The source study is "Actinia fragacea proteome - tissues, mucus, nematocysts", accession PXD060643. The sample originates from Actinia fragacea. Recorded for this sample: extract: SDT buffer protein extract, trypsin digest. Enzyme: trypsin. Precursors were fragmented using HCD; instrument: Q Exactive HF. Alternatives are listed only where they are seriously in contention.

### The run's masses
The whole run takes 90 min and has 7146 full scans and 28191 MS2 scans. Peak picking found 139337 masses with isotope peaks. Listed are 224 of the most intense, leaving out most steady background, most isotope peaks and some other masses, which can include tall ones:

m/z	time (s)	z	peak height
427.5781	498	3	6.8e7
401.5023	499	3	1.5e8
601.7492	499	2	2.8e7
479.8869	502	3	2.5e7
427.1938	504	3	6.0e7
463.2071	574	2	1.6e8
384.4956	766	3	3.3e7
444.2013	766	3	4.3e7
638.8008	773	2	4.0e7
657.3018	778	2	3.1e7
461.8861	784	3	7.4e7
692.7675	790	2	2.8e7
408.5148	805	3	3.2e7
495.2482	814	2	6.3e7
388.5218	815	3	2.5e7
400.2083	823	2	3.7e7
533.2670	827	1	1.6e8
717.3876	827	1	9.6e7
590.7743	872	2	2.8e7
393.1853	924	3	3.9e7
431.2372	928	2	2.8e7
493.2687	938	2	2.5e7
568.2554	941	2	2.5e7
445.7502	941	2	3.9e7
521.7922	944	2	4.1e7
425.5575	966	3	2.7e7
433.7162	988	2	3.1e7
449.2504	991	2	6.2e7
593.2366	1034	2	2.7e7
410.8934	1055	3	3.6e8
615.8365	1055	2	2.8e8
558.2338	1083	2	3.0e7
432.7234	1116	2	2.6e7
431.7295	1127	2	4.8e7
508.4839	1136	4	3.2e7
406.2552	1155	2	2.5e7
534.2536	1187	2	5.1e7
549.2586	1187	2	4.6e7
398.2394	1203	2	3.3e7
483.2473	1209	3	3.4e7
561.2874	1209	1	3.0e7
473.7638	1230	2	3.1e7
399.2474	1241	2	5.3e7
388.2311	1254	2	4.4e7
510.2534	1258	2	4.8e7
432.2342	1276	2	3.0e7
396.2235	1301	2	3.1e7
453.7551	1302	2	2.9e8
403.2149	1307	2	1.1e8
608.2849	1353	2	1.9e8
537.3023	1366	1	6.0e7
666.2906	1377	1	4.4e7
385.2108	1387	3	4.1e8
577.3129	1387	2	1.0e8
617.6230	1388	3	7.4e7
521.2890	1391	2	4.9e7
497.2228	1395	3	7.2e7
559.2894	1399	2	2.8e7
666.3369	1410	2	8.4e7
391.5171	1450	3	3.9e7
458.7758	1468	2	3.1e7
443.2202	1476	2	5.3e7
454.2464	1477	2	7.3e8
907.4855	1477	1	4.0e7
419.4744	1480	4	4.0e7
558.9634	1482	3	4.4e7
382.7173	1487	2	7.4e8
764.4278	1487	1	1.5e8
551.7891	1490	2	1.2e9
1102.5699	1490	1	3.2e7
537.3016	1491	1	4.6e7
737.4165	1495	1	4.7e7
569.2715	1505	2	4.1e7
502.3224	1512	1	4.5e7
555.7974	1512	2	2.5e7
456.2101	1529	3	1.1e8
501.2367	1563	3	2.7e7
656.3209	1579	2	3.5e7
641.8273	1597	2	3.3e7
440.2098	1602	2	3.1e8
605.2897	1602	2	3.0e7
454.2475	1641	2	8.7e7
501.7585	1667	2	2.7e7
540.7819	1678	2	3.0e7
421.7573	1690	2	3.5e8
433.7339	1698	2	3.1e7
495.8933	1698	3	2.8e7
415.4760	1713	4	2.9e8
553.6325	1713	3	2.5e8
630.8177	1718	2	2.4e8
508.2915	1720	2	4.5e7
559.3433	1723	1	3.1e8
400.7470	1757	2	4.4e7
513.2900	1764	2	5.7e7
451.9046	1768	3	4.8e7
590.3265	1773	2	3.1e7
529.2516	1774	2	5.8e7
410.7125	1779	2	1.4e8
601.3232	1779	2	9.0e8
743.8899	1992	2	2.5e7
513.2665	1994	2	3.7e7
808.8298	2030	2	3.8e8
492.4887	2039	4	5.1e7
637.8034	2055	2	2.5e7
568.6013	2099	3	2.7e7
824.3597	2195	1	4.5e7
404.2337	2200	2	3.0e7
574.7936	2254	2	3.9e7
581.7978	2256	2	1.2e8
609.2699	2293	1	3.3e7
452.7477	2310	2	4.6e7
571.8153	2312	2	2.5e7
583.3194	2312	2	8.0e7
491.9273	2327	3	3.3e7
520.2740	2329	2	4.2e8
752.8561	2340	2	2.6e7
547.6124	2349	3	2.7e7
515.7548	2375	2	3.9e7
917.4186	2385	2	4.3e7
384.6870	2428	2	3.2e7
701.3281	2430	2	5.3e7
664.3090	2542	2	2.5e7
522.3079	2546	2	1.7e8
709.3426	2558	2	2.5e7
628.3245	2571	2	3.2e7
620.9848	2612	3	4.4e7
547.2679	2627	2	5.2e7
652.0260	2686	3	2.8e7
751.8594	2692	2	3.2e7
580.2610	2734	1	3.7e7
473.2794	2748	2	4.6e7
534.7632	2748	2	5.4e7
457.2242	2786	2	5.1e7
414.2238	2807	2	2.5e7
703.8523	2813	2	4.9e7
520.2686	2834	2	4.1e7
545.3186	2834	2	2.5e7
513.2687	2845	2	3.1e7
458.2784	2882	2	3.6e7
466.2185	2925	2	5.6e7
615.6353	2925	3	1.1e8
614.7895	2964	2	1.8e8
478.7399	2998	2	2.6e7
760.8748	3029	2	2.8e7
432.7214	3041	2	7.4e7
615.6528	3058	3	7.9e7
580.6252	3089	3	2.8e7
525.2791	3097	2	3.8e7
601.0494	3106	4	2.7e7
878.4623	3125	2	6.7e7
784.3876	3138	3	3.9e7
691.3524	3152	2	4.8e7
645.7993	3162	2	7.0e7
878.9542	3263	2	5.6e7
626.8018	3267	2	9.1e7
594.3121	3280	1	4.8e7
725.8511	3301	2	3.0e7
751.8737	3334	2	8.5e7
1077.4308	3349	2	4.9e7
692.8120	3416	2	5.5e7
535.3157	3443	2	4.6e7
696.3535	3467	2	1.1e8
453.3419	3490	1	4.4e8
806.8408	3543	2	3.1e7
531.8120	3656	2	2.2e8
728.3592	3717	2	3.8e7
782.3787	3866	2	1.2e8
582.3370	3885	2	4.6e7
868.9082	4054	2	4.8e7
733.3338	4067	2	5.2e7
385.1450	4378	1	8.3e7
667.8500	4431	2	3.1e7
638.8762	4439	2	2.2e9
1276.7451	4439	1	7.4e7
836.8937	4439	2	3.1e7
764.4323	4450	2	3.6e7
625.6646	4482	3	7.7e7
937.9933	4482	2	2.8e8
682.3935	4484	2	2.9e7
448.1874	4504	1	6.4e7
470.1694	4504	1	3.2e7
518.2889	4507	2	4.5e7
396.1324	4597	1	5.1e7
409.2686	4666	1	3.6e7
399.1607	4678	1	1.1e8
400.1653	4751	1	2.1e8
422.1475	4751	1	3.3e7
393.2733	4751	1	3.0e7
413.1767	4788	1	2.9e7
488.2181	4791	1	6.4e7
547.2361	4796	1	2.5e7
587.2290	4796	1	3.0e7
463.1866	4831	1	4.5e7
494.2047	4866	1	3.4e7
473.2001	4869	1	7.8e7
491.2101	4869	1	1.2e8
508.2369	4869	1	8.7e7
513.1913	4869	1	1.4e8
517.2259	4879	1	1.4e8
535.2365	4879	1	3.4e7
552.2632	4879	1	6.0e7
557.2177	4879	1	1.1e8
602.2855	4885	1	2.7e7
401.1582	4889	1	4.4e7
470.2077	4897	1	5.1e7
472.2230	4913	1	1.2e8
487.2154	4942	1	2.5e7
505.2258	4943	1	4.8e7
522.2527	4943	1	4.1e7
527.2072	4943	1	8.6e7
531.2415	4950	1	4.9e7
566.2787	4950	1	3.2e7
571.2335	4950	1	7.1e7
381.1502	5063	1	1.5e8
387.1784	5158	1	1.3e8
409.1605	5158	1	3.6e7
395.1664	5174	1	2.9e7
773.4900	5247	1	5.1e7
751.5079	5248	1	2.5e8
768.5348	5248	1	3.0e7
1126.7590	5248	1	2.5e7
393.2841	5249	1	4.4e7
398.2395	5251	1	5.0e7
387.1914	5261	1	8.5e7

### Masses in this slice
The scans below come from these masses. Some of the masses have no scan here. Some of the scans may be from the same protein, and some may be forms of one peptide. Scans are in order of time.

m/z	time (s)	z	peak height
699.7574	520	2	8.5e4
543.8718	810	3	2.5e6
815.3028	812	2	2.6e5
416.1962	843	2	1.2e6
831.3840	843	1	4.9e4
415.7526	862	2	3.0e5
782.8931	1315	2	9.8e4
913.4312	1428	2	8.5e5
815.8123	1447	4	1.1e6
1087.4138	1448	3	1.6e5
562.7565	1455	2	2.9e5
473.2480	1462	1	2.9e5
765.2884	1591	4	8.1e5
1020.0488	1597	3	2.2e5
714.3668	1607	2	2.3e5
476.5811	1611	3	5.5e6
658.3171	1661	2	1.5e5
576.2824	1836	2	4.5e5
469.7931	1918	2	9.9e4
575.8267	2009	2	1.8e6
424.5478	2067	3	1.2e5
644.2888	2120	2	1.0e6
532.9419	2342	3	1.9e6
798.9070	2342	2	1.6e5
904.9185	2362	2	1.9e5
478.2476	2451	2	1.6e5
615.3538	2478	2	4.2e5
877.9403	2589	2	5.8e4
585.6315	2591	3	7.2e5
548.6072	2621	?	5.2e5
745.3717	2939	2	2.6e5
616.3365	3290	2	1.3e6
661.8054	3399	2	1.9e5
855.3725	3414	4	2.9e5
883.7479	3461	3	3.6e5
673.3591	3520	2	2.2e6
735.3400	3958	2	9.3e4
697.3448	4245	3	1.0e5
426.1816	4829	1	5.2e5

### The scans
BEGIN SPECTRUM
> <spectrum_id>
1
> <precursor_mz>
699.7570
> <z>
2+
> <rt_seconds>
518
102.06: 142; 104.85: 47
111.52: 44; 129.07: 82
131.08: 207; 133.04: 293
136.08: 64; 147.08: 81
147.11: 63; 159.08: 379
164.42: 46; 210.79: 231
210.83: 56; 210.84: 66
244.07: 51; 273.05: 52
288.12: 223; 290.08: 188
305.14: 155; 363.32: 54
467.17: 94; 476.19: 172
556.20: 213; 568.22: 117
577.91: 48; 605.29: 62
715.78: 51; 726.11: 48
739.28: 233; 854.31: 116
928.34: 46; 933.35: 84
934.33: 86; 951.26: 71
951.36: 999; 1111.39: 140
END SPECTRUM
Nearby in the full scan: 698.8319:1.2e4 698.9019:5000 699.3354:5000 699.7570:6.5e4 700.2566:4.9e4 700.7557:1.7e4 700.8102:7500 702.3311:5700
Candidates:
  SAEC[+57.0215]PDGNTC[+57.0215]C[+57.0215]K - 99%
Protein: Progranulin-like (LOC116298313, A0A6P8IC93, Actinia tenebrosa)
Identified fragments: 102.06 (imm(E)) | 131.08 (a2) | 133.04 (imm(C(cam))) | 147.11 (y1) | 159.08 (b2) | 288.12 (b3) | 290.08 (int EC[+57.0215]) | 467.17 (y3) | 476.19 (y8 2+) | 556.20 (y9 2+) | 568.22 (y4) | 739.28 (y6) | 854.31 (y7) | 933.35 (y8-H2O) | 934.33 (y8-NH3) | 951.36 (y8) | 1111.39 (y9)

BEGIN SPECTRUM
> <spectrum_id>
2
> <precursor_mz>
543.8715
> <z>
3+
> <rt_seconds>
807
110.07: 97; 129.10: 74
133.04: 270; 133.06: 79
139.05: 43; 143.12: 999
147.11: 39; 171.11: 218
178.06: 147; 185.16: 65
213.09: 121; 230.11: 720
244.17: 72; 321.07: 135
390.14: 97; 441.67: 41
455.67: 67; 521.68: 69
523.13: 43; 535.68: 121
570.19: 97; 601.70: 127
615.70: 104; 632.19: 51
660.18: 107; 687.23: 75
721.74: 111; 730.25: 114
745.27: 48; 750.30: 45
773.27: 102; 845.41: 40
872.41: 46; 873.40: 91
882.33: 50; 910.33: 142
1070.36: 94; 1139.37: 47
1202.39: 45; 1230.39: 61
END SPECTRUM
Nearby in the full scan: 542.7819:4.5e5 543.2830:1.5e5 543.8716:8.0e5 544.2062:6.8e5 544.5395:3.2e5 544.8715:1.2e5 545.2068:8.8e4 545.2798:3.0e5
Candidates:
  AVC[+57.0215]C[+57.0215]SDHIHC[+57.0215]C[+57.0215]PN - 90%
Protein: Progranulin-like (LOC116298313, A0A6P8IC93, Actinia tenebrosa)
Identified fragments: 110.07 (imm(H)) | 133.04 (imm(C(cam))) | 133.06 (y1) | 143.12 (a2) | 171.11 (b2) | 213.09 (y2-NH3) | 230.11 (y2) | 321.07 (int C[+57.0215]C[+57.0215]) | 390.14 (y3) | 523.13 (int C[+57.0215]C[+57.0215]SD) | 687.23 (y5) | 721.74 (y11-NH3 2+) | 730.25 (y11 2+)

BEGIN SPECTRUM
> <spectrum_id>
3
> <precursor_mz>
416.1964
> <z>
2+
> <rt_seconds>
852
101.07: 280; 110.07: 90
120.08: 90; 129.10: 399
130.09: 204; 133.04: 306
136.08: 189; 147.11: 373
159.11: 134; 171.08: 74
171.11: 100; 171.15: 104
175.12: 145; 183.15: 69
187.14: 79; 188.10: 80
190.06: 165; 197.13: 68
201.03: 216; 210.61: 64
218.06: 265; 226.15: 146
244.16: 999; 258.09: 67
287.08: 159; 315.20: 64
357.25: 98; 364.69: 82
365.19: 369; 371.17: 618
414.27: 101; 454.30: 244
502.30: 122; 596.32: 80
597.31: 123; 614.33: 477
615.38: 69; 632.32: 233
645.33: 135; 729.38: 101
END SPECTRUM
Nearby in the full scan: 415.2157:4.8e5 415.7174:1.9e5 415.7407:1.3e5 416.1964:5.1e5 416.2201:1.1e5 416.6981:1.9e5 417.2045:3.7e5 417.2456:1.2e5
Candidates:
  GC[+57.0215]C[+57.0215]PLPK - 99%
Protein: Progranulin-like (LOC116298313, A0A6P8IC93, Actinia tenebrosa)
Identified fragments: 129.10 (y1-H2O) | 130.09 (y1-NH3) | 133.04 (imm(C(cam))) | 147.11 (y1) | 190.06 (a2) | 218.06 (b2) | 226.15 (y2-H2O) | 244.16 (y2) | 357.25 (y3) | 371.17 (int C[+57.0215]PL) | 454.30 (y4) | 597.31 (y5-NH3) | 614.33 (y5)

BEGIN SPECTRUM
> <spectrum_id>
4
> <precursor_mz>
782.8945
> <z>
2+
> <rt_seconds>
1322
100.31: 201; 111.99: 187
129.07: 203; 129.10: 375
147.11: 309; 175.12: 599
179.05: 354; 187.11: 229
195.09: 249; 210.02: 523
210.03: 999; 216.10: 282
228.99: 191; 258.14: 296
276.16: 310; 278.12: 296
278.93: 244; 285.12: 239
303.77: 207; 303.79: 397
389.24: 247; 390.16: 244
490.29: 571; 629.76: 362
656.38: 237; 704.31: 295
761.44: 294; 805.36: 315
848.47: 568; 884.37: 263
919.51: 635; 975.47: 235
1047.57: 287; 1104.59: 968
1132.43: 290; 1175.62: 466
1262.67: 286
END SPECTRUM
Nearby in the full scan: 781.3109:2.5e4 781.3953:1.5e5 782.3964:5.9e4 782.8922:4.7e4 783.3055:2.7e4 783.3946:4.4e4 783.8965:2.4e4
Candidates:
  STNSAGQASATVTIEK - 99%
Protein: Fasciclin-2-like isoform X1 (LOC116302270, A0A6P8ILU3, Actinia tenebrosa)
Identified fragments: 129.07 (int AG) | 129.10 (y1-H2O) | 147.11 (y1) | 216.10 (int TN) | 258.14 (y2-H2O) | 276.16 (y2) | 285.12 (b3-H2O) | 389.24 (y3) | 390.16 (b4) | 490.29 (y4) | 761.44 (y7) | 848.47 (y8) | 919.51 (y9) | 1047.57 (y10) | 1104.59 (y11) | 1175.62 (y12)

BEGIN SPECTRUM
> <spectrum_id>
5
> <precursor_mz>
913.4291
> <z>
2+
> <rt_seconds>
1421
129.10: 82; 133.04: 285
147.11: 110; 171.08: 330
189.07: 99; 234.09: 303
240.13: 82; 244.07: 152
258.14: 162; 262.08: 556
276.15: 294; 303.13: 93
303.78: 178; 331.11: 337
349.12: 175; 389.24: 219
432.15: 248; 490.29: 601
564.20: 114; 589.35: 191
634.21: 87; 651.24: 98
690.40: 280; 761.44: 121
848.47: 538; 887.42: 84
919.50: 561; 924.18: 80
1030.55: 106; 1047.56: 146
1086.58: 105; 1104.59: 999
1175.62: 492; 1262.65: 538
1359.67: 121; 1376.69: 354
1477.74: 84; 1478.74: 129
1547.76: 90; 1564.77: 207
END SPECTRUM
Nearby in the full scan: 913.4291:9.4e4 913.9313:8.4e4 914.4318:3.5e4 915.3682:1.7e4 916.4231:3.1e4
Relative to scan 4, this peptide measures about 261.07 Da heavier. The peaks in common include scan 4's y3, y4, y7, y8, y9, y10, y11 and y12. Shifted by that mass: scan 4's b4 to 651.24 (b6 here).
Candidates:
  C[+57.0215]TSTNSAGQASATVTIEK - 99%
Protein: Fasciclin-2-like isoform X1 (LOC116302270, A0A6P8ILU3, Actinia tenebrosa)
Identified fragments: 129.10 (y1-H2O) | 133.04 (a1) | 147.11 (y1) | 234.09 (a2) | 244.07 (b2-H2O) | 258.14 (y2-H2O) | 262.08 (b2) | 276.15 (y2) | 303.13 (int STN) | 331.11 (b3-H2O) | 349.12 (b3) | 389.24 (y3) | 432.15 (b4-H2O) | 490.29 (y4) | 564.20 (b5) | 589.35 (y5) | 634.21 (b6-NH3) | 651.24 (b6) | 690.40 (y6) | 761.44 (y7) | 848.47 (y8) | 919.50 (y9) | 1047.56 (y10) | 1086.58 (y11-H2O) | 1104.59 (y11) | 1175.62 (y12) | 1262.65 (y13) | 1359.67 (y14-NH3) | 1376.69 (y14) | 1477.74 (y15) | 1478.74 (y15 13C) | 1547.76 (y16-NH3) | 1564.77 (y16)

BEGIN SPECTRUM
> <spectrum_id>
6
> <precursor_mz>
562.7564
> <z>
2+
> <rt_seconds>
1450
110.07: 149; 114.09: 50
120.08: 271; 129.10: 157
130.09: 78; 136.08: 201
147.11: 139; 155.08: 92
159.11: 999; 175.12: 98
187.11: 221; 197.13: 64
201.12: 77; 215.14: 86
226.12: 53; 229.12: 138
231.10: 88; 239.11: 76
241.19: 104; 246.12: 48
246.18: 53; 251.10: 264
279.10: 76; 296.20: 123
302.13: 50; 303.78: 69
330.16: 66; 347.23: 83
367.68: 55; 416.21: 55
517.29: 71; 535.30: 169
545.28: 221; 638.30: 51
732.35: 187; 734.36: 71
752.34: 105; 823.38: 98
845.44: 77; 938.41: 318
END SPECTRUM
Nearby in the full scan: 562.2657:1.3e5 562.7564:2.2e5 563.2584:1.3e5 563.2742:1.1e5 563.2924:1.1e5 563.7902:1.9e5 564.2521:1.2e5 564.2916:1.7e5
Candidates:
  SVDANC[+57.0215]MSIK - 99%
Protein: Fasciclin-2-like isoform X1 (LOC116302270, A0A6P8ILU3, Actinia tenebrosa)
Identified fragments: 129.10 (y1-H2O) | 130.09 (y1-NH3) | 147.11 (y1) | 159.11 (a2) | 187.11 (b2) | 302.13 (b3) | 347.23 (y3) | 638.30 (y5) | 752.34 (y6) | 823.38 (y7) | 938.41 (y8)

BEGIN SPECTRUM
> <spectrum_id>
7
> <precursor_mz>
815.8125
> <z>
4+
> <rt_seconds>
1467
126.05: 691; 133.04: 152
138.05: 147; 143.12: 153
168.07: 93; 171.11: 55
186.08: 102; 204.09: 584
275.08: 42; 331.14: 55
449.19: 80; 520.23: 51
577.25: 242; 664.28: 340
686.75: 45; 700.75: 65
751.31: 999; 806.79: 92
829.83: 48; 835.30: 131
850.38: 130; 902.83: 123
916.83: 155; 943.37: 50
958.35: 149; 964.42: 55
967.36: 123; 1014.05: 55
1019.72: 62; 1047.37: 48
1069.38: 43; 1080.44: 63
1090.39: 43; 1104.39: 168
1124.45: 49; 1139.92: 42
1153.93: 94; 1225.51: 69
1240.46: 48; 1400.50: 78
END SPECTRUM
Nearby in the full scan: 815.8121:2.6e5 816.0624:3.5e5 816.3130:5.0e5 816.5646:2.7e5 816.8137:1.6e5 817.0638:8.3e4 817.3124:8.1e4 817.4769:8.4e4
Candidates:
  AVC[+57.0215]C[+57.0215]SDHIHC[+57.0215]C[+57.0215]PNGYTC[+57.0215]DVSSGAC[+57.0215]NR + O-linked sugar of composition HexNAc1 (+203.079 Da) (site open) - 90%
Protein: Progranulin-like (LOC116298313, A0A6P8IC93, Actinia tenebrosa)
Identified fragments: 133.04 (imm(C(cam))) | 138.05 (ox HexNAc fragment) | 143.12 (a2) | 168.07 (ox HexNAc-2H2O) | 171.11 (b2) | 186.08 (ox HexNAc-H2O) | 204.09 (ox HexNAc) | 275.08 (int C[+57.0215]N) | 331.14 (b3) | 449.19 (y3) | 520.23 (y4) | 577.25 (y5) | 664.28 (y6) | 700.75 (b11 2+) | 751.31 (y7) | 850.38 (y8) | 943.37 (b8) | 958.35 (b16-NH3 2+) | 1019.72 (Y0 3+) | 1080.44 (b9) | 1104.39 (b18 2+) | 1153.93 (b19 2+) | 1240.46 (b10) | 1400.50 (b11)

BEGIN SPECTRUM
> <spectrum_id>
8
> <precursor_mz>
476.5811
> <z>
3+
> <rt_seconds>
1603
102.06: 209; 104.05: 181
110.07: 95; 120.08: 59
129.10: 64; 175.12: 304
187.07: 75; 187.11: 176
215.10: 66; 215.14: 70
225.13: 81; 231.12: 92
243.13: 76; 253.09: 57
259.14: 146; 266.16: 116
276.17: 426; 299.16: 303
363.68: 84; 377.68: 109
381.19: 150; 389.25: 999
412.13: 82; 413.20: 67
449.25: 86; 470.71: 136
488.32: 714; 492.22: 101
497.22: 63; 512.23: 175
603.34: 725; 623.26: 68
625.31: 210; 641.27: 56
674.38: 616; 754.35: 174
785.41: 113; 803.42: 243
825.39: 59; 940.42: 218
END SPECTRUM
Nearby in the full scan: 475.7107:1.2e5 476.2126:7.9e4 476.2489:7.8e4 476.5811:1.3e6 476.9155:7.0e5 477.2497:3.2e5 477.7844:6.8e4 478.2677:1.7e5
Candidates:
  KHDMLEADVITR - 99%
Protein: Spectrin alpha chain, non-erythrocytic 1-like (LOC116308157, A0A6P8J9G7, Actinia tenebrosa)
Identified fragments: 102.06 (imm(E)) | 104.05 (imm(M)) | 110.07 (imm(H)) | 175.12 (y1) | 187.07 (int AD) | 187.11 (int DV-CO) | 215.10 (int DV) | 215.14 (int IT) | 243.13 (int LE) | 253.09 (int HD) | 259.14 (y2-NH3) | 266.16 (b2) | 276.17 (y2) | 377.68 (b6 2+) | 381.19 (b3) | 389.25 (y3) | 413.20 (b7 2+) | 470.71 (b8 2+) | 488.32 (y4) | 497.22 (int HDML) | 512.23 (b4) | 603.34 (y5) | 625.31 (b5) | 674.38 (y6) | 754.35 (b6) | 785.41 (y7-H2O) | 803.42 (y7) | 825.39 (b7) | 940.42 (b8)

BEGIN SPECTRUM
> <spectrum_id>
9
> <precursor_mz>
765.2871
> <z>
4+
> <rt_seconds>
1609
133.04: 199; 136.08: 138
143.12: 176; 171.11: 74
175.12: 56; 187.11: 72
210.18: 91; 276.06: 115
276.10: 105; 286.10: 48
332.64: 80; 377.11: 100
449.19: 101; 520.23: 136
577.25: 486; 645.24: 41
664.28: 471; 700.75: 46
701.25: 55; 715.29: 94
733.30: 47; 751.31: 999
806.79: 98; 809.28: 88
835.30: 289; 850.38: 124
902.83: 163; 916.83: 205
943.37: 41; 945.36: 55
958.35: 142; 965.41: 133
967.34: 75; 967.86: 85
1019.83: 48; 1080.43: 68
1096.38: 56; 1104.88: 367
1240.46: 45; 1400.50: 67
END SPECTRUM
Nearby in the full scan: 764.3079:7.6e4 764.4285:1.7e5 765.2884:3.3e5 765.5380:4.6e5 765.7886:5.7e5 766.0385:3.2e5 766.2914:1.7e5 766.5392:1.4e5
Candidates:
  AVC[+57.0215]C[+57.0215]SDHIHC[+57.0215]C[+57.0215]PN[+0.9840]GYTC[+57.0215]DVSSGAC[+57.0215]NR - 95%
Protein: Progranulin-like (LOC116298313, A0A6P8IC93, Actinia tenebrosa)
Identified fragments: 133.04 (imm(C(cam))) | 136.08 (imm(Y)) | 143.12 (a2) | 171.11 (b2) | 175.12 (y1) | 187.11 (int VS) | 276.06 (int C[+57.0215]D) | 332.64 (y6 2+) | 377.11 (int TC[+57.0215]D) | 449.19 (y3) | 520.23 (y4) | 577.25 (y5) | 645.24 (b16 3+) | 664.28 (y6) | 700.75 (b11 2+) | 701.25 (b11 2+ 13C) | 733.30 (y7-H2O) | 751.31 (y7) | 806.79 (b13 2+) | 835.30 (b14 2+) | 850.38 (y8) | 916.83 (b15 2+) | 943.37 (b8) | 958.35 (b16-H2O 2+) | 965.41 (y9) | 1080.43 (b9) | 1104.88 (b18 2+) | 1240.46 (b10) | 1400.50 (b11)

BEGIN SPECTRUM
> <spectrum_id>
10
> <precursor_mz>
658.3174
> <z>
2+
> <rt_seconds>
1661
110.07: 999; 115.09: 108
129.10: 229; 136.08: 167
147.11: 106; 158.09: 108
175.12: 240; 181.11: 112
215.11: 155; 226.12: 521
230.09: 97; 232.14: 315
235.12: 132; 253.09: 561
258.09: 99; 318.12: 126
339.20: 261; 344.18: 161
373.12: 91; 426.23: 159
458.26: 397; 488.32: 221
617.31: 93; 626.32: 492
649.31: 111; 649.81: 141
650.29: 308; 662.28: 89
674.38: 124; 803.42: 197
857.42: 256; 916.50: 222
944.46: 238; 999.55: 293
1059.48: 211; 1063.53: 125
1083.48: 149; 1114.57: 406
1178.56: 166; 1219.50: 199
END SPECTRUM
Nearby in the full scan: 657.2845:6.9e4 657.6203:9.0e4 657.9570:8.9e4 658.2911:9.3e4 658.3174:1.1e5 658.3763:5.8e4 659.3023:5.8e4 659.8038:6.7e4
Against scan 8, this peptide measures about 112.10 Da lighter. The peaks in common include that scan's y1, y4, y6 and y7.
Candidates:
  HDM[+15.9949]LEADVITR - 99%
Protein: Spectrin alpha chain, non-erythrocytic 1-like (LOC116308157, A0A6P8J9G7, Actinia tenebrosa)
Identified fragments: 110.07 (imm(H)) | 158.09 (y1-NH3) | 175.12 (y1) | 253.09 (b2) | 488.32 (y4) | 626.32 (prec-CH4SO 2+) | 649.31 (prec-H2O 2+) | 649.81 (prec-H2O 2+ 13C) | 674.38 (y6) | 803.42 (y7) | 916.50 (y8) | 1063.53 (y9) | 1114.57 (y10-CH4SO) | 1178.56 (y10)

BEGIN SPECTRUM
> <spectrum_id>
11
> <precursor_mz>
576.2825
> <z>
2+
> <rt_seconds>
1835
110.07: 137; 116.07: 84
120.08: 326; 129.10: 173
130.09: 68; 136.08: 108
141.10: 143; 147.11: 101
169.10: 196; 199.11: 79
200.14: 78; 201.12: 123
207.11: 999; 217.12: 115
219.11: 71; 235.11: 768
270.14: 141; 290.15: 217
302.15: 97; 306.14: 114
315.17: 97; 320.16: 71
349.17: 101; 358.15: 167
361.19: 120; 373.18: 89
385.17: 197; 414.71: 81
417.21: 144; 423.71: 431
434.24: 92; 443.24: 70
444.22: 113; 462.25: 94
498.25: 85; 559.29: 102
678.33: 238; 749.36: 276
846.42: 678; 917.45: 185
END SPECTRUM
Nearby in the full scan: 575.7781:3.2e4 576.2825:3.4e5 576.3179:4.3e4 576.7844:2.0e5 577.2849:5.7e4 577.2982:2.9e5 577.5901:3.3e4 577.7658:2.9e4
Candidates:
  SFAPATDISDK - 99%
Protein: Spectrin alpha chain, non-erythrocytic 1-like (LOC116308157, A0A6P8J9G7, Actinia tenebrosa)
Identified fragments: 120.08 (imm(F)) | 129.10 (y1-H2O) | 130.09 (y1-NH3) | 141.10 (int AP-CO) | 147.11 (y1) | 169.10 (int AP) | 201.12 (int IS) | 207.11 (a2) | 219.11 (int FA) | 235.11 (b2) | 270.14 (int PAT) | 306.14 (b3) | 349.17 (y3) | 385.17 (int PATD) | 414.71 (y8-H2O 2+) | 423.71 (y8 2+) | 462.25 (y4) | 498.25 (int PATDI) | 678.33 (y6) | 749.36 (y7) | 846.42 (y8) | 917.45 (y9)

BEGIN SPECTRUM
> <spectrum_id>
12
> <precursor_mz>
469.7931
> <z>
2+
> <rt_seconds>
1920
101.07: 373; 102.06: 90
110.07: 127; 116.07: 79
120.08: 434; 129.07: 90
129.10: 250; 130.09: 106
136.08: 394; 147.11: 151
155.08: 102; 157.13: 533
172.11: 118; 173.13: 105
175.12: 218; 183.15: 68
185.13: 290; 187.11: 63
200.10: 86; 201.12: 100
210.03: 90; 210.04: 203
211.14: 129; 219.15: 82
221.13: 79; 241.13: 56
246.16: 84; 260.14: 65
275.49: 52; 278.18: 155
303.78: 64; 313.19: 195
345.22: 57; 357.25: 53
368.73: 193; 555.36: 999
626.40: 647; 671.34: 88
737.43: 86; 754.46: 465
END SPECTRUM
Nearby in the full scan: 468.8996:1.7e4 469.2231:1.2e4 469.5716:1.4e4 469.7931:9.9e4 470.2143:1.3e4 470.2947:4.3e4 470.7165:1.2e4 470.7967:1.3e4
Candidates:
  ALQAPLVAR - 99%
Protein: Spectrin alpha chain, non-erythrocytic 1-like (LOC116308157, A0A6P8J9G7, Actinia tenebrosa)
Identified fragments: 101.07 (imm(Q)) | 157.13 (a2) | 172.11 (int QA-CO) | 175.12 (y1) | 183.15 (int PL-CO) | 185.13 (b2) | 200.10 (int QA) | 211.14 (int PL) | 246.16 (y2) | 278.18 (y5 2+) | 313.19 (b3) | 345.22 (y3) | 555.36 (y5) | 626.40 (y6) | 737.43 (y7-NH3) | 754.46 (y7)

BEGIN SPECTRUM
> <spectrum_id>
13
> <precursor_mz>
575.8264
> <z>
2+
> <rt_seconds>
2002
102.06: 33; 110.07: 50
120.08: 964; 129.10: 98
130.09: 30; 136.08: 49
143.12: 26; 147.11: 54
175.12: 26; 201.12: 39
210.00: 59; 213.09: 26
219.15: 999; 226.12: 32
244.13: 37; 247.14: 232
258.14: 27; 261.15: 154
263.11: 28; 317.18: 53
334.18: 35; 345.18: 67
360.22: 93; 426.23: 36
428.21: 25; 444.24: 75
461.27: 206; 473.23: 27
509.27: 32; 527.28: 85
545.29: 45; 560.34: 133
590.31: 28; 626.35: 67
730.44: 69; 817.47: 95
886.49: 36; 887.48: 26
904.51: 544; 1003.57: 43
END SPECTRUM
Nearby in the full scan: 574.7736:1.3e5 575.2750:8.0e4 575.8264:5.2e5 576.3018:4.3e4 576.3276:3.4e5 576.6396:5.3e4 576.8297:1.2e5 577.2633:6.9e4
Candidates:
  FVSSGIVTVNK - 99%
Protein: ATP synthase F(1) complex subunit delta, mitochondrial (LOC116294842, A0A6P8HT25, Actinia tenebrosa)
Identified fragments: 120.08 (imm(F)) | 129.10 (y1-H2O) | 130.09 (y1-NH3) | 147.11 (y1) | 201.12 (int VT) | 219.15 (a2) | 244.13 (y2-NH3) | 247.14 (b2) | 258.14 (int SGI) | 261.15 (y2) | 334.18 (b3) | 345.18 (int SSGI) | 360.22 (y3) | 444.24 (y4-NH3) | 461.27 (y4) | 560.34 (y5) | 730.44 (y7) | 817.47 (y8) | 886.49 (y9-H2O) | 887.48 (y9-NH3) | 904.51 (y9) | 1003.57 (y10)

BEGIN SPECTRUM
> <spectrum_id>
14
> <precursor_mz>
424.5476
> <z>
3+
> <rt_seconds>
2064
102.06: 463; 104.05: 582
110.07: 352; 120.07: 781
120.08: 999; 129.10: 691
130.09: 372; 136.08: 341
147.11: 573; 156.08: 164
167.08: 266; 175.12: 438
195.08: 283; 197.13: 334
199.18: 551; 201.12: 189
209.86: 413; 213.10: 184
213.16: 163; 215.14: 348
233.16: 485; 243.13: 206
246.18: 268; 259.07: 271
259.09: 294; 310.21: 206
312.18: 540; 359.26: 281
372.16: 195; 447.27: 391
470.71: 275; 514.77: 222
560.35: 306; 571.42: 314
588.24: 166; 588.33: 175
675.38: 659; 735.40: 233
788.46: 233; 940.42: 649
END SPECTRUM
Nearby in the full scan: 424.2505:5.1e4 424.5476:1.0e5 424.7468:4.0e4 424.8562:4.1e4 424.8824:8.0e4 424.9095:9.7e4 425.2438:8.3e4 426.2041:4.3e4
Against scan 8, the neutral mass is about 156.10 Da lighter. The peaks in common include scan 8's b8 and b8 2+. Moved by the same mass: that scan's y2 to 120.07 (y1 here).
Candidates:
  KHDMLEADVIT - 60%
  other - 40%
Protein: Spectrin alpha chain, non-erythrocytic 1-like (LOC116308157, A0A6P8J9G7, Actinia tenebrosa), if the peptide is right
Identified fragments: 102.06 (y1-H2O) | 104.05 (imm(M)) | 110.07 (imm(H)) | 120.07 (y1) | 215.14 (y2-H2O) | 470.71 (b8 2+) | 940.42 (b8)

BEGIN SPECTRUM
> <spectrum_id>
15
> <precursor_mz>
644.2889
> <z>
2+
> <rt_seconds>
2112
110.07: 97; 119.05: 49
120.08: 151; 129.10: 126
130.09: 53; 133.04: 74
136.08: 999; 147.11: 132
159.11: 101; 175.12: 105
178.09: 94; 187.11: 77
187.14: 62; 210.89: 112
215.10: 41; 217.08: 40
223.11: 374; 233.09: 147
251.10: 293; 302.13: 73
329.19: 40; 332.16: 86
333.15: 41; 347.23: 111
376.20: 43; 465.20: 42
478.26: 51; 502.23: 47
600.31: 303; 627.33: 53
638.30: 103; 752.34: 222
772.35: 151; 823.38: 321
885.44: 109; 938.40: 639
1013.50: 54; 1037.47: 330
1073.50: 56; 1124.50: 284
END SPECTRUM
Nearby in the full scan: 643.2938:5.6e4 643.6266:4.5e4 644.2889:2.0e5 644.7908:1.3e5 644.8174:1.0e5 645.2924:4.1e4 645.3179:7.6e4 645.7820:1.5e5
Relative to scan 6, this peptide measures about 163.07 Da heavier. Recurring here: that scan's y1, y3, y5, y6, y7 and y8. Moved by the same mass: that scan's b3 to 465.20 (b4 here).
Candidates:
  YSVDANC[+57.0215]MSIK - 99%
Protein: Fasciclin-2-like isoform X1 (LOC116302270, A0A6P8ILU3, Actinia tenebrosa)
Identified fragments: 129.10 (y1-H2O) | 130.09 (y1-NH3) | 133.04 (imm(C(cam))) | 136.08 (imm(Y)) | 147.11 (y1) | 159.11 (int SV-CO) | 187.11 (int SV) | 215.10 (int VD) | 223.11 (a2) | 233.09 (b2-H2O) | 251.10 (b2) | 302.13 (int SVD) | 332.16 (b3-H2O) | 347.23 (y3) | 465.20 (b4) | 478.26 (y4) | 638.30 (y5) | 752.34 (y6) | 823.38 (y7) | 938.40 (y8) | 1037.47 (y9) | 1124.50 (y10)

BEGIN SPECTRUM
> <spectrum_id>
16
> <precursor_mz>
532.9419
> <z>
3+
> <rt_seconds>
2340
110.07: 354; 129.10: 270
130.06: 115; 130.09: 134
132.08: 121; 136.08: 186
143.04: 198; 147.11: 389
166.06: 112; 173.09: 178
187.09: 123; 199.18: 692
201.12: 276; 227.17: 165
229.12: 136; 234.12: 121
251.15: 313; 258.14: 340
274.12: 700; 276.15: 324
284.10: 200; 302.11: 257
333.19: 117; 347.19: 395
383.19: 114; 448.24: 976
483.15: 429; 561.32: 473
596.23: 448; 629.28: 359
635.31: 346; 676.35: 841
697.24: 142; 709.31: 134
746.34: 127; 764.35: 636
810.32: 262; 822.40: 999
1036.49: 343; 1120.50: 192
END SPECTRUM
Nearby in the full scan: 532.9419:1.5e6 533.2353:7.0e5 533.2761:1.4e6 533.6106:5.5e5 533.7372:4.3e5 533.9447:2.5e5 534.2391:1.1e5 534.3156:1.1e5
Candidates:
  LILHDDDVDITAEK - 99%
Protein: Large ribosomal subunit protein P1 (LOC116286508, A0A6P8H8Z8, Actinia tenebrosa)
Identified fragments: 110.07 (imm(H)) | 129.10 (y1-H2O) | 130.09 (y1-NH3) | 147.11 (y1) | 173.09 (int TA) | 199.18 (a2) | 201.12 (int DI-CO) | 227.17 (b2) | 229.12 (int DI) | 251.15 (int LH) | 258.14 (y2-H2O) | 276.15 (y2) | 347.19 (y3) | 448.24 (y4) | 483.15 (int HDDD) | 561.32 (y5) | 629.28 (y11 2+) | 676.35 (y6) | 822.40 (b7) | 1036.49 (b9) | 1120.50 (y10)

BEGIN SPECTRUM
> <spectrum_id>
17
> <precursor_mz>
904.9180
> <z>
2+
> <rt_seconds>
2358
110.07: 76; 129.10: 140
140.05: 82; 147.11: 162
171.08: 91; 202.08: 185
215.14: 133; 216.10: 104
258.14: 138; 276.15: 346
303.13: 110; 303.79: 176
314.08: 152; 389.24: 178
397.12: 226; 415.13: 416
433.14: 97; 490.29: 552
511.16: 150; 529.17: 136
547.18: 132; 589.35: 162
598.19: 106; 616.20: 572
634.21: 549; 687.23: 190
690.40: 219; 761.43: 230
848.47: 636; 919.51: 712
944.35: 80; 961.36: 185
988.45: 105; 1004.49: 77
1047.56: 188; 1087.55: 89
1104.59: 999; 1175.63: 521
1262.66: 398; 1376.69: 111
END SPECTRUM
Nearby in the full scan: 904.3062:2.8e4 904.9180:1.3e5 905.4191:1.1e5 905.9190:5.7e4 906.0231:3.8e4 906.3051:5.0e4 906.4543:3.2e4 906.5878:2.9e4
Compared with scan 5, the neutral mass is about 17.02 Da lighter. Shared peaks include that scan's y7, y8, y9, y10, y11, y12, y13 and y14. Moved by the same mass: scan 5's b5 to 547.18, b6 to 634.21.
Candidates:
  C[+39.9949]TSTNSAGQASATVTIEK - 70%
  other - 30%
Protein: Fasciclin-2-like isoform X1 (LOC116302270, A0A6P8ILU3, Actinia tenebrosa), if the peptide is right
Identified fragments: 129.10 (y1-H2O) | 147.11 (y1) | 202.08 (int NS) | 215.14 (int TI) | 216.10 (int TN) | 258.14 (y2-H2O) | 276.15 (y2) | 303.13 (int STN) | 314.08 (b3-H2O) | 389.24 (y3) | 415.13 (b4-H2O) | 433.14 (b4) | 490.29 (y4) | 529.17 (b5-H2O) | 547.18 (b5) | 589.35 (y5) | 616.20 (b6-H2O) | 634.21 (b6) | 687.23 (b7-H2O) | 690.40 (y6) | 761.43 (y7) | 848.47 (y8) | 919.51 (y9) | 944.35 (b10-NH3) | 961.36 (b10) | 1047.56 (y10) | 1087.55 (y11-NH3) | 1104.59 (y11) | 1175.63 (y12) | 1262.66 (y13) | 1376.69 (y14)

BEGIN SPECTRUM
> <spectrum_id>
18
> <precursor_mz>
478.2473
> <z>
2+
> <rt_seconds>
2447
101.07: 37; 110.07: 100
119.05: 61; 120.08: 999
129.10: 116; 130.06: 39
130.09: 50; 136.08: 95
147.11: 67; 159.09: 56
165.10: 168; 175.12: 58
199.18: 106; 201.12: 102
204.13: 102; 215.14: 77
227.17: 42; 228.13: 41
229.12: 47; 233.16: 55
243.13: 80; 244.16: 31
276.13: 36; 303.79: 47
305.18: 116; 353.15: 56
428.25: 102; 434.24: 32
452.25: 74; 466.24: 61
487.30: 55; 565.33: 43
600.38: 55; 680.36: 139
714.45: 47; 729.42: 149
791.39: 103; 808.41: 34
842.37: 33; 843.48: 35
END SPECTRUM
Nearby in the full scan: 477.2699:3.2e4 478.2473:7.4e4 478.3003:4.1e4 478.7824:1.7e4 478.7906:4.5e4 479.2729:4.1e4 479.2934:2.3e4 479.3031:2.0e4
Candidates:
  FQDIFTGK - 99%
Protein: Translationally-controlled tumor protein homolog (LOC116291963, A0A6P8HQX1, Actinia tenebrosa)
Identified fragments: 101.07 (imm(Q)) | 120.08 (imm(F)) | 129.10 (y1-H2O) | 130.09 (y1-NH3) | 147.11 (y1) | 201.12 (int DI-CO) | 204.13 (y2) | 229.12 (int DI) | 276.13 (b2) | 305.18 (y3) | 434.24 (y4-H2O) | 452.25 (y4) | 565.33 (y5) | 680.36 (y6) | 791.39 (y7-NH3) | 808.41 (y7)

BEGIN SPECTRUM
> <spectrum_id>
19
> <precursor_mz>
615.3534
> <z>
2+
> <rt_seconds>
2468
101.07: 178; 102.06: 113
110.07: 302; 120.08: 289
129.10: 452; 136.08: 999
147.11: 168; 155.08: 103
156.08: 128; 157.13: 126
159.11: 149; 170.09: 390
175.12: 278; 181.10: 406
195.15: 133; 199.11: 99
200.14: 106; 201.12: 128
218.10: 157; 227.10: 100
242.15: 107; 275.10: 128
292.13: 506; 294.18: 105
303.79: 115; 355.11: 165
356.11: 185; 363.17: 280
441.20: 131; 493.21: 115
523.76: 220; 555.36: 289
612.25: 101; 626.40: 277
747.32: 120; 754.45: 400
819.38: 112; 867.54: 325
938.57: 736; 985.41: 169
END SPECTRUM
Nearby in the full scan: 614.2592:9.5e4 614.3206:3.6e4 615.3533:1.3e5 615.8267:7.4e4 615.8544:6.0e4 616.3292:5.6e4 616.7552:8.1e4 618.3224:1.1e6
Relative to scan 12, the neutral mass is about 291.12 Da heavier. Recurring here: scan 12's y1, y5, y6 and y7.
Candidates:
  YQALQAPLVAR - 99%
Protein: Spectrin alpha chain, non-erythrocytic 1-like (LOC116308157, A0A6P8J9G7, Actinia tenebrosa)
Identified fragments: 101.07 (imm(Q)) | 136.08 (imm(Y)) | 175.12 (y1) | 242.15 (int LQ) | 275.10 (b2-NH3) | 292.13 (b2) | 363.17 (b3) | 555.36 (y5) | 626.40 (y6) | 754.45 (y7) | 867.54 (y8) | 938.57 (y9)

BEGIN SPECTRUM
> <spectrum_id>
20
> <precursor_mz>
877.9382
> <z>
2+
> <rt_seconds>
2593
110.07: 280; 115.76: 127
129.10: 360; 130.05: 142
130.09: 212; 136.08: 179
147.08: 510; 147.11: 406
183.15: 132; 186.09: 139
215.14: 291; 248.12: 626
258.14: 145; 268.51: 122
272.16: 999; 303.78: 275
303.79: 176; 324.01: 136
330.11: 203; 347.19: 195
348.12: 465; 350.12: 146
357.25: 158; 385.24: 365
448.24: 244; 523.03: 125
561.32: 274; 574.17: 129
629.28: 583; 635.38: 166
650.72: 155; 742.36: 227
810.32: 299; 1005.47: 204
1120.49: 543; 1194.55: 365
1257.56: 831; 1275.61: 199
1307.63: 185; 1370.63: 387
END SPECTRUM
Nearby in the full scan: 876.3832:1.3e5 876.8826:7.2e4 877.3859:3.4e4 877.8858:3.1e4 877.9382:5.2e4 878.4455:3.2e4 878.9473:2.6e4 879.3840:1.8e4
Against scan 16, the neutral mass is about 158.06 Da heavier. Shared peaks include scan 16's y1, y3, y4, y5, y10 and y11 2+. Shifted by that mass: scan 16's b2 to 385.24 (b4 here), b9 to 1194.55 (b11 here).
Candidates:
  SALILHDDDVDITAEK - 90%
Protein: Large ribosomal subunit protein P1 (LOC116286508, A0A6P8H8Z8, Actinia tenebrosa)
Identified fragments: 110.07 (imm(H)) | 129.10 (y1-H2O) | 130.09 (y1-NH3) | 147.11 (y1) | 215.14 (int IT) | 258.14 (y2-H2O) | 272.16 (b3) | 347.19 (y3) | 357.25 (a4) | 385.24 (b4) | 448.24 (y4) | 561.32 (y5) | 629.28 (y11 2+) | 635.38 (b6) | 742.36 (y13 2+) | 1005.47 (y9) | 1120.49 (y10) | 1194.55 (b11) | 1257.56 (y11) | 1307.63 (b12) | 1370.63 (y12)

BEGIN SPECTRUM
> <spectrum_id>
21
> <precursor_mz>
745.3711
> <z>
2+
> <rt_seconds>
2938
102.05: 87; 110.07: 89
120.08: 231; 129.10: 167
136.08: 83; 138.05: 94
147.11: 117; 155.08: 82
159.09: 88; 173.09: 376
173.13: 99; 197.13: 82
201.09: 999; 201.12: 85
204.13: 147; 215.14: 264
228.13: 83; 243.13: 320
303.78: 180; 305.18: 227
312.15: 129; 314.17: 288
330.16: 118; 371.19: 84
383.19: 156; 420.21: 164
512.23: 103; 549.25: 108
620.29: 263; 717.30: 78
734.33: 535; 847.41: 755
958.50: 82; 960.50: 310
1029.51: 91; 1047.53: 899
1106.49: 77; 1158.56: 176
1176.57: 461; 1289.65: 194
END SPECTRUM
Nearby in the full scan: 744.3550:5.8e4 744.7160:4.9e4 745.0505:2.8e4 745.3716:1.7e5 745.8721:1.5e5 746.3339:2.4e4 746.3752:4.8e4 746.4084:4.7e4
Candidates:
  AEIESLLNAEDTGK - 99%
Protein: Spectrin alpha chain, non-erythrocytic 1-like (LOC116308157, A0A6P8J9G7, Actinia tenebrosa)
Identified fragments: 102.05 (imm(E)) | 129.10 (y1-H2O) | 147.11 (y1) | 173.09 (a2) | 173.13 (int SL-CO) | 201.09 (b2) | 201.12 (int SL) | 204.13 (y2) | 215.14 (int EI-CO) | 228.13 (int LN) | 243.13 (int EI) | 305.18 (y3) | 312.15 (int IES-H2O) | 314.17 (b3) | 330.16 (int IES) | 420.21 (y4) | 512.23 (b5-H2O) | 549.25 (y5) | 620.29 (y6) | 717.30 (y7-NH3) | 734.33 (y7) | 847.41 (y8) | 960.50 (y9) | 1029.51 (y10-H2O) | 1047.53 (y10) | 1158.56 (y11-H2O) | 1176.57 (y11) | 1289.65 (y12)

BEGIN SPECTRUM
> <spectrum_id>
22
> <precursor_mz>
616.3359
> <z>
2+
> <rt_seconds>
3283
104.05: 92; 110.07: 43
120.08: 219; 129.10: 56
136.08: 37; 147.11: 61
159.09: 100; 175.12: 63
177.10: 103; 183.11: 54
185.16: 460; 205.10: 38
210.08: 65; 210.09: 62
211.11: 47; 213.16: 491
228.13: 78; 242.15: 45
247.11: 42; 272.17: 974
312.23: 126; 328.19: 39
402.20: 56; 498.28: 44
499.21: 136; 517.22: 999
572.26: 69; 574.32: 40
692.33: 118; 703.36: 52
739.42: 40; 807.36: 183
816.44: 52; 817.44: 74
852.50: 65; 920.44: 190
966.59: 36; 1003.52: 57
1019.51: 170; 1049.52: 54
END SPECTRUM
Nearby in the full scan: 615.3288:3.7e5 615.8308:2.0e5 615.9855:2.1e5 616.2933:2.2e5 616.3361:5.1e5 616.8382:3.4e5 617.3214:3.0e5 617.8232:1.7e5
Candidates:
  LVVIDFASDPR - 99%
Protein: Fasciclin-2-like isoform X1 (LOC116302270, A0A6P8ILU3, Actinia tenebrosa)
Identified fragments: 120.08 (imm(F)) | 175.12 (y1) | 185.16 (a2) | 213.16 (b2) | 272.17 (y2) | 312.23 (b3) | 328.19 (int VID) | 692.33 (y6) | 807.36 (y7) | 920.44 (y8) | 1019.51 (y9)

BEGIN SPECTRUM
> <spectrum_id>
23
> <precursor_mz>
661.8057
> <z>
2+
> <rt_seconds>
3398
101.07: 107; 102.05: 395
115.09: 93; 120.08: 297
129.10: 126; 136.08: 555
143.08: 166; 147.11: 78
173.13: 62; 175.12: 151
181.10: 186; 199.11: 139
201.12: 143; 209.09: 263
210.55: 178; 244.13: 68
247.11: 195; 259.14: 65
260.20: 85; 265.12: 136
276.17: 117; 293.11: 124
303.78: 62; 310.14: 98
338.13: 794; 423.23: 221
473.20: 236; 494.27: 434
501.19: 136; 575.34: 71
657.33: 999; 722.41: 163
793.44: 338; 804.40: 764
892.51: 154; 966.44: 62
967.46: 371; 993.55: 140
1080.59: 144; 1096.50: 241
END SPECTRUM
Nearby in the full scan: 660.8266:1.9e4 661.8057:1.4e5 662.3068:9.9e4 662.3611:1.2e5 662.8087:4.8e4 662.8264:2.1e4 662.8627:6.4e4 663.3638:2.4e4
Candidates:
  EPEYFYAFTR - 99%
Protein: Uncharacterized protein LOC116287747 (LOC116287747, A0A6P8H1M2, Actinia tenebrosa)
Identified fragments: 102.05 (a1) | 120.08 (imm(F)) | 136.08 (imm(Y)) | 175.12 (y1) | 199.11 (a2) | 209.09 (b2-H2O) | 259.14 (y2-NH3) | 265.12 (int EY-CO) | 276.17 (y2) | 293.11 (int EY) | 338.13 (b3-H2O) | 423.23 (y3) | 494.27 (y4) | 501.19 (b4-H2O) | 657.33 (y5) | 804.40 (y6) | 967.46 (y7) | 1096.50 (y8)

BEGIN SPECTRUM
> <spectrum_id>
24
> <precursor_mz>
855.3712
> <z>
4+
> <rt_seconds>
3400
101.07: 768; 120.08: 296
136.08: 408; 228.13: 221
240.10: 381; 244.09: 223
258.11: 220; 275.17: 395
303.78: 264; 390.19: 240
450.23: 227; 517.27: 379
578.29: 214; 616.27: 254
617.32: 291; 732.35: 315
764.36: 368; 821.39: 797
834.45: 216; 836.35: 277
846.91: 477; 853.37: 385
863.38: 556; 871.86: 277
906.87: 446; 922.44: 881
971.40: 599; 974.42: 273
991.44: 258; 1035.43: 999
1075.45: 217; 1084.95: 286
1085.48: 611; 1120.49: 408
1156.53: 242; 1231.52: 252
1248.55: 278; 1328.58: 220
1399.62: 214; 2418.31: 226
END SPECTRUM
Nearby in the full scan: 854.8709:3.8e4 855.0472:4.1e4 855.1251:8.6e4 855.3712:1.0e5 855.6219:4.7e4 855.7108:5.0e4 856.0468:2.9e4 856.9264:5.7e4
Candidates:
  SVHESGQQM[+15.9949]VDDGHYAADQVQEQMDNLDQK - 90%
Protein: Spectrin alpha chain, non-erythrocytic 1-like (LOC116308157, A0A6P8J9G7, Actinia tenebrosa)
Identified fragments: 101.07 (imm(Q)) | 136.08 (imm(Y)) | 258.11 (int AAD) | 275.17 (y2) | 390.19 (y3) | 616.27 (y10-NH3 2+) | 617.32 (y5) | 732.35 (y6) | 836.35 (b8-NH3) | 853.37 (b8) | 863.38 (y7) | 974.42 (y8-NH3) | 991.44 (y8) | 1120.49 (y9) | 1231.52 (y10-NH3) | 1248.55 (y10)

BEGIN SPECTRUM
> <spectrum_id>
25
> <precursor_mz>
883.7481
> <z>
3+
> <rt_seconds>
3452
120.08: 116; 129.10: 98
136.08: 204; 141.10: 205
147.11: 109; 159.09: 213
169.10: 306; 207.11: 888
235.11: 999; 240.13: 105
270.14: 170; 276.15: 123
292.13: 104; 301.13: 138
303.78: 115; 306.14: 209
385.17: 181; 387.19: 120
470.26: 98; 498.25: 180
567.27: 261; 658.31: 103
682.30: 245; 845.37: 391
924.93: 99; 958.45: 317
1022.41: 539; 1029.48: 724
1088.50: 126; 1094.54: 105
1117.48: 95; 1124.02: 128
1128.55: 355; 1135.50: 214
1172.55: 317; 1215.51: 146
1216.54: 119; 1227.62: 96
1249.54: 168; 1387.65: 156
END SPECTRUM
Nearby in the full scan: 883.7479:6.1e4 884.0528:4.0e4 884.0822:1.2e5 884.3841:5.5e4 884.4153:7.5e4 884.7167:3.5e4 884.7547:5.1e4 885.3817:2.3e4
Compared with scan 11, the neutral mass is about 1497.67 Da heavier. Recurring here: scan 11's b2, b3 and y1. Moved by the same mass, divided by the ion's charge: scan 11's y8 2+ to 1172.55 (y20 2+ here).
Candidates:
  SFAPATDISDKEC[+57.0215]VVALYDYQEK - 99%
Protein: Spectrin alpha chain, non-erythrocytic 1-like (LOC116308157, A0A6P8J9G7, Actinia tenebrosa)
Identified fragments: 120.08 (imm(F)) | 129.10 (y1-H2O) | 136.08 (imm(Y)) | 141.10 (int AP-CO) | 147.11 (y1) | 169.10 (int AP) | 207.11 (a2) | 235.11 (b2) | 240.13 (int APA) | 270.14 (int PAT) | 276.15 (y2) | 292.13 (int YQ) | 306.14 (b3) | 385.17 (int PATD) | 387.19 (y3-NH3) | 498.25 (int PATDI) | 567.27 (y4) | 682.30 (y5) | 845.37 (y6) | 958.45 (y7) | 1029.48 (y8) | 1088.50 (y18 2+) | 1124.02 (y19 2+) | 1128.55 (y9) | 1172.55 (y20 2+) | 1227.62 (y10) | 1387.65 (y11)

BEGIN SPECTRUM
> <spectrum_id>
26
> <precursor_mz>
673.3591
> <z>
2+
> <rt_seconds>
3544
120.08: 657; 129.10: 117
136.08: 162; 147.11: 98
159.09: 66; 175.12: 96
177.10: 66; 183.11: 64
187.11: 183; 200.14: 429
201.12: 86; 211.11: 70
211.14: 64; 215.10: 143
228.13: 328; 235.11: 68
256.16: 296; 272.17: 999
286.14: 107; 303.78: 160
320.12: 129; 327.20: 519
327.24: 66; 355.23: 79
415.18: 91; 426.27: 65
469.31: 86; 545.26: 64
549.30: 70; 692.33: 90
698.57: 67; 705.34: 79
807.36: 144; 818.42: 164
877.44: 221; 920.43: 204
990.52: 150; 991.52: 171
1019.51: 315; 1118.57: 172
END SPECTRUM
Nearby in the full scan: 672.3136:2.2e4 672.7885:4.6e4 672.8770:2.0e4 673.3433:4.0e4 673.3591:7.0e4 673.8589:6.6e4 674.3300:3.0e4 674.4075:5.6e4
Relative to scan 22, the neutral mass is about 114.05 Da heavier. Recurring here: that scan's y1, y2, y6, y7, y8 and y9. Shifted by that mass: scan 22's b2 to 327.20 (b3 here), b3 to 426.27 (b4 here).
Candidates:
  NLVVIDFASDPR - 99%
Protein: Fasciclin-2-like isoform X1 (LOC116302270, A0A6P8ILU3, Actinia tenebrosa)
Identified fragments: 120.08 (imm(F)) | 175.12 (y1) | 200.14 (a2) | 211.11 (b2-NH3) | 228.13 (b2) | 272.17 (y2) | 327.20 (b3) | 426.27 (b4) | 545.26 (y5) | 692.33 (y6) | 807.36 (y7) | 920.43 (y8) | 1019.51 (y9) | 1118.57 (y10)

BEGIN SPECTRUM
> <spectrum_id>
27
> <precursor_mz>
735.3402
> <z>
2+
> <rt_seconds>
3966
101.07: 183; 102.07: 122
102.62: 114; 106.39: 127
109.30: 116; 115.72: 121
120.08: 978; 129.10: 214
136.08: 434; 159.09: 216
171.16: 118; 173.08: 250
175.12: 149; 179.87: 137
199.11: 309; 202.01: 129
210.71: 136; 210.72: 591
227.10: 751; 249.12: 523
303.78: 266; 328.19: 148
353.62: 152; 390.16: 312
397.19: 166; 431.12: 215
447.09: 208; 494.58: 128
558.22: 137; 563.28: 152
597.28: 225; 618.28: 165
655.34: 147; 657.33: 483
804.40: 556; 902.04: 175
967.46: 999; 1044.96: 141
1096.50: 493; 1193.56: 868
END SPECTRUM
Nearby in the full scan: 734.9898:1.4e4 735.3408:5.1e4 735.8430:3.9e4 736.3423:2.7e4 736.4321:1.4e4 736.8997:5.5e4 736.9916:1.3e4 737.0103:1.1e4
Compared with scan 23, this peptide measures about 147.07 Da heavier. Recurring here: scan 23's y1, y5, y6, y7 and y8.
Candidates:
  FEPEYFYAFTR - 99%
Protein: Uncharacterized protein LOC116287747 (LOC116287747, A0A6P8H1M2, Actinia tenebrosa)
Identified fragments: 120.08 (imm(F)) | 136.08 (imm(Y)) | 175.12 (y1) | 199.11 (int EP-CO) | 227.10 (int EP) | 249.12 (a2) | 390.16 (int PEY) | 597.28 (y9 2+) | 657.33 (y5) | 804.40 (y6) | 967.46 (y7) | 1096.50 (y8) | 1193.56 (y9)

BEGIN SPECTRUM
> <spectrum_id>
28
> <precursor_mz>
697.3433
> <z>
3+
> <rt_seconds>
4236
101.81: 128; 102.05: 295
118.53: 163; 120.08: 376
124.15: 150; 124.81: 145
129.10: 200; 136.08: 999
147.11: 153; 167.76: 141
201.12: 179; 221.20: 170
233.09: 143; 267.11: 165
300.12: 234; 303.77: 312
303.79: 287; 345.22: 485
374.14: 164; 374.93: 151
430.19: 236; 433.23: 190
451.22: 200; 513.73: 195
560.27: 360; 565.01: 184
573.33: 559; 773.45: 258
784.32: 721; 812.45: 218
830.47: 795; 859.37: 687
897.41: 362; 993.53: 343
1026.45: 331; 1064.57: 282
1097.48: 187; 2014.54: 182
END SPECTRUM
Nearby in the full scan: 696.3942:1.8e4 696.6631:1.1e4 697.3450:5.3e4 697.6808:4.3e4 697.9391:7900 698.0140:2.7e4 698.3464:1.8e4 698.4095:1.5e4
Candidates:
  HEAIMSDLEAYGTVIDGLR - 99%
Protein: Spectrin alpha chain, non-erythrocytic 1-like (LOC116308157, A0A6P8J9G7, Actinia tenebrosa)
Identified fragments: 102.05 (imm(E)) | 136.08 (imm(Y)) | 201.12 (int TV) | 267.11 (b2) | 345.22 (y3) | 451.22 (b4) | 513.73 (b9 2+) | 573.33 (y5) | 773.45 (y7) | 784.32 (b7) | 812.45 (y8-H2O) | 830.47 (y8) | 897.41 (b8) | 993.53 (y9) | 1026.45 (b9) | 1064.57 (y10) | 1097.48 (b10)

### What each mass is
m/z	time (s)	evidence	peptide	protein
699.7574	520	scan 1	SAEC[+57.0215]PDGNTC[+57.0215]C[+57.0215]K	Progranulin-like (A0A6P8IC93)
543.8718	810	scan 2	AVC[+57.0215]C[+57.0215]SDHIHC[+57.0215]C[+57.0215]PN	Progranulin-like (A0A6P8IC93)
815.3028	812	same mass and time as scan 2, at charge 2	AVC[+57.0215]C[+57.0215]SDHIHC[+57.0215]C[+57.0215]PN	Progranulin-like (A0A6P8IC93)
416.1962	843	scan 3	GC[+57.0215]C[+57.0215]PLPK	Progranulin-like (A0A6P8IC93)
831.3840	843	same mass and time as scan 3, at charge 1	GC[+57.0215]C[+57.0215]PLPK	Progranulin-like (A0A6P8IC93)
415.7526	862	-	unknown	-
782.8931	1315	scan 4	STNSAGQASATVTIEK	Fasciclin-2-like isoform X1 (A0A6P8ILU3)
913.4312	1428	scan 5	C[+57.0215]TSTNSAGQASATVTIEK	Fasciclin-2-like isoform X1 (A0A6P8ILU3)
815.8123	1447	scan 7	AVC[+57.0215]C[+57.0215]SDHIHC[+57.0215]C[+57.0215]PNGYTC[+57.0215]DVSSGAC[+57.0215]NR with O-linked sugar of composition HexNAc1 (+203.079 Da); the site is not settled	Progranulin-like (A0A6P8IC93)
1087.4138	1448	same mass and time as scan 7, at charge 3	AVC[+57.0215]C[+57.0215]SDHIHC[+57.0215]C[+57.0215]PNGYTC[+57.0215]DVSSGAC[+57.0215]NR and O-linked sugar of composition HexNAc1 (+203.079 Da), position not fixed by the fragments	Progranulin-like (A0A6P8IC93)
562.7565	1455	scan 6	SVDANC[+57.0215]MSIK	Fasciclin-2-like isoform X1 (A0A6P8ILU3)
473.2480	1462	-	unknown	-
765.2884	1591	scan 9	AVC[+57.0215]C[+57.0215]SDHIHC[+57.0215]C[+57.0215]PN[+0.9840]GYTC[+57.0215]DVSSGAC[+57.0215]NR	Progranulin-like (A0A6P8IC93)
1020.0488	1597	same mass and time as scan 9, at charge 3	AVC[+57.0215]C[+57.0215]SDHIHC[+57.0215]C[+57.0215]PN[+0.9840]GYTC[+57.0215]DVSSGAC[+57.0215]NR	Progranulin-like (A0A6P8IC93)
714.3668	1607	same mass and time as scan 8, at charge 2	KHDMLEADVITR	Spectrin alpha chain, non-erythrocytic 1-like (A0A6P8J9G7)
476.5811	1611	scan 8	KHDMLEADVITR	Spectrin alpha chain, non-erythrocytic 1-like (A0A6P8J9G7)
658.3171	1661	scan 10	HDM[+15.9949]LEADVITR	Spectrin alpha chain, non-erythrocytic 1-like (A0A6P8J9G7)
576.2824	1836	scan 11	SFAPATDISDK	Spectrin alpha chain, non-erythrocytic 1-like (A0A6P8J9G7)
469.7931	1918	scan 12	ALQAPLVAR	Spectrin alpha chain, non-erythrocytic 1-like (A0A6P8J9G7)
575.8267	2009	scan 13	FVSSGIVTVNK	ATP synthase F(1) complex subunit delta, mitochondrial (A0A6P8HT25)
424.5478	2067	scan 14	KHDMLEADVIT (uncertain)	Spectrin alpha chain, non-erythrocytic 1-like (A0A6P8J9G7), if the peptide is right
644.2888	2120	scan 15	YSVDANC[+57.0215]MSIK	Fasciclin-2-like isoform X1 (A0A6P8ILU3)
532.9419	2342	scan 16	LILHDDDVDITAEK	Large ribosomal subunit protein P1 (A0A6P8H8Z8)
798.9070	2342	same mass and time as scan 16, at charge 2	LILHDDDVDITAEK	Large ribosomal subunit protein P1 (A0A6P8H8Z8)
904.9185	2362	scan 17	C[+39.9949]TSTNSAGQASATVTIEK (uncertain)	Fasciclin-2-like isoform X1 (A0A6P8ILU3), if the peptide is right
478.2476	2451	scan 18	FQDIFTGK	Translationally-controlled tumor protein homolog (A0A6P8HQX1)
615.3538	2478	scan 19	YQALQAPLVAR	Spectrin alpha chain, non-erythrocytic 1-like (A0A6P8J9G7)
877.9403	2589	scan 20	SALILHDDDVDITAEK	Large ribosomal subunit protein P1 (A0A6P8H8Z8)
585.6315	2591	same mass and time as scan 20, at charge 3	SALILHDDDVDITAEK	Large ribosomal subunit protein P1 (A0A6P8H8Z8)
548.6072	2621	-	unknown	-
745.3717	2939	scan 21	AEIESLLNAEDTGK	Spectrin alpha chain, non-erythrocytic 1-like (A0A6P8J9G7)
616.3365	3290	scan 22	LVVIDFASDPR	Fasciclin-2-like isoform X1 (A0A6P8ILU3)
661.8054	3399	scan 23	EPEYFYAFTR	Uncharacterized protein LOC116287747 (A0A6P8H1M2)
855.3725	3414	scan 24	SVHESGQQM[+15.9949]VDDGHYAADQVQEQMDNLDQK	Spectrin alpha chain, non-erythrocytic 1-like (A0A6P8J9G7)
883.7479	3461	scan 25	SFAPATDISDKEC[+57.0215]VVALYDYQEK	Spectrin alpha chain, non-erythrocytic 1-like (A0A6P8J9G7)
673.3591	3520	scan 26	NLVVIDFASDPR	Fasciclin-2-like isoform X1 (A0A6P8ILU3)
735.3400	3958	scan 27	FEPEYFYAFTR	Uncharacterized protein LOC116287747 (A0A6P8H1M2)
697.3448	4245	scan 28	HEAIMSDLEAYGTVIDGLR	Spectrin alpha chain, non-erythrocytic 1-like (A0A6P8J9G7)
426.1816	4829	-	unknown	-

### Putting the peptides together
- Scans 1, 2, 3, 7 and 9: 4 peptides of Progranulin-like (LOC116298313, A0A6P8IC93, Actinia tenebrosa). These scans cover residues 129-140 and 147-179 of its 437 residues.
- Scans 4, 5, 6, 15, 22 and 26: 6 peptides of Fasciclin-2-like isoform X1 (LOC116302270, A0A6P8ILU3, Actinia tenebrosa). These scans cover residues 159-170, 269-279 and 291-308 of its 831 residues. Scan 17 may belong here too.
- Scans 8, 10, 11, 12, 19, 21, 24, 25 and 28: 9 peptides of Spectrin alpha chain, non-erythrocytic 1-like (LOC116308157, A0A6P8J9G7, Actinia tenebrosa). These scans cover residues 698-711, 722-733, 769-779, 845-874, 935-953 and 961-983 of its 2414 residues. Scan 14 may belong here too.
- Scans 16 and 20: 2 peptides of Large ribosomal subunit protein P1 (LOC116286508, A0A6P8H8Z8, Actinia tenebrosa). These scans cover residues 12-27 of its 111 residues.
- Scans 23 and 27: 2 peptides of Uncharacterized protein LOC116287747 (LOC116287747, A0A6P8H1M2, Actinia tenebrosa). These scans cover residues 195-205 of its 250 residues.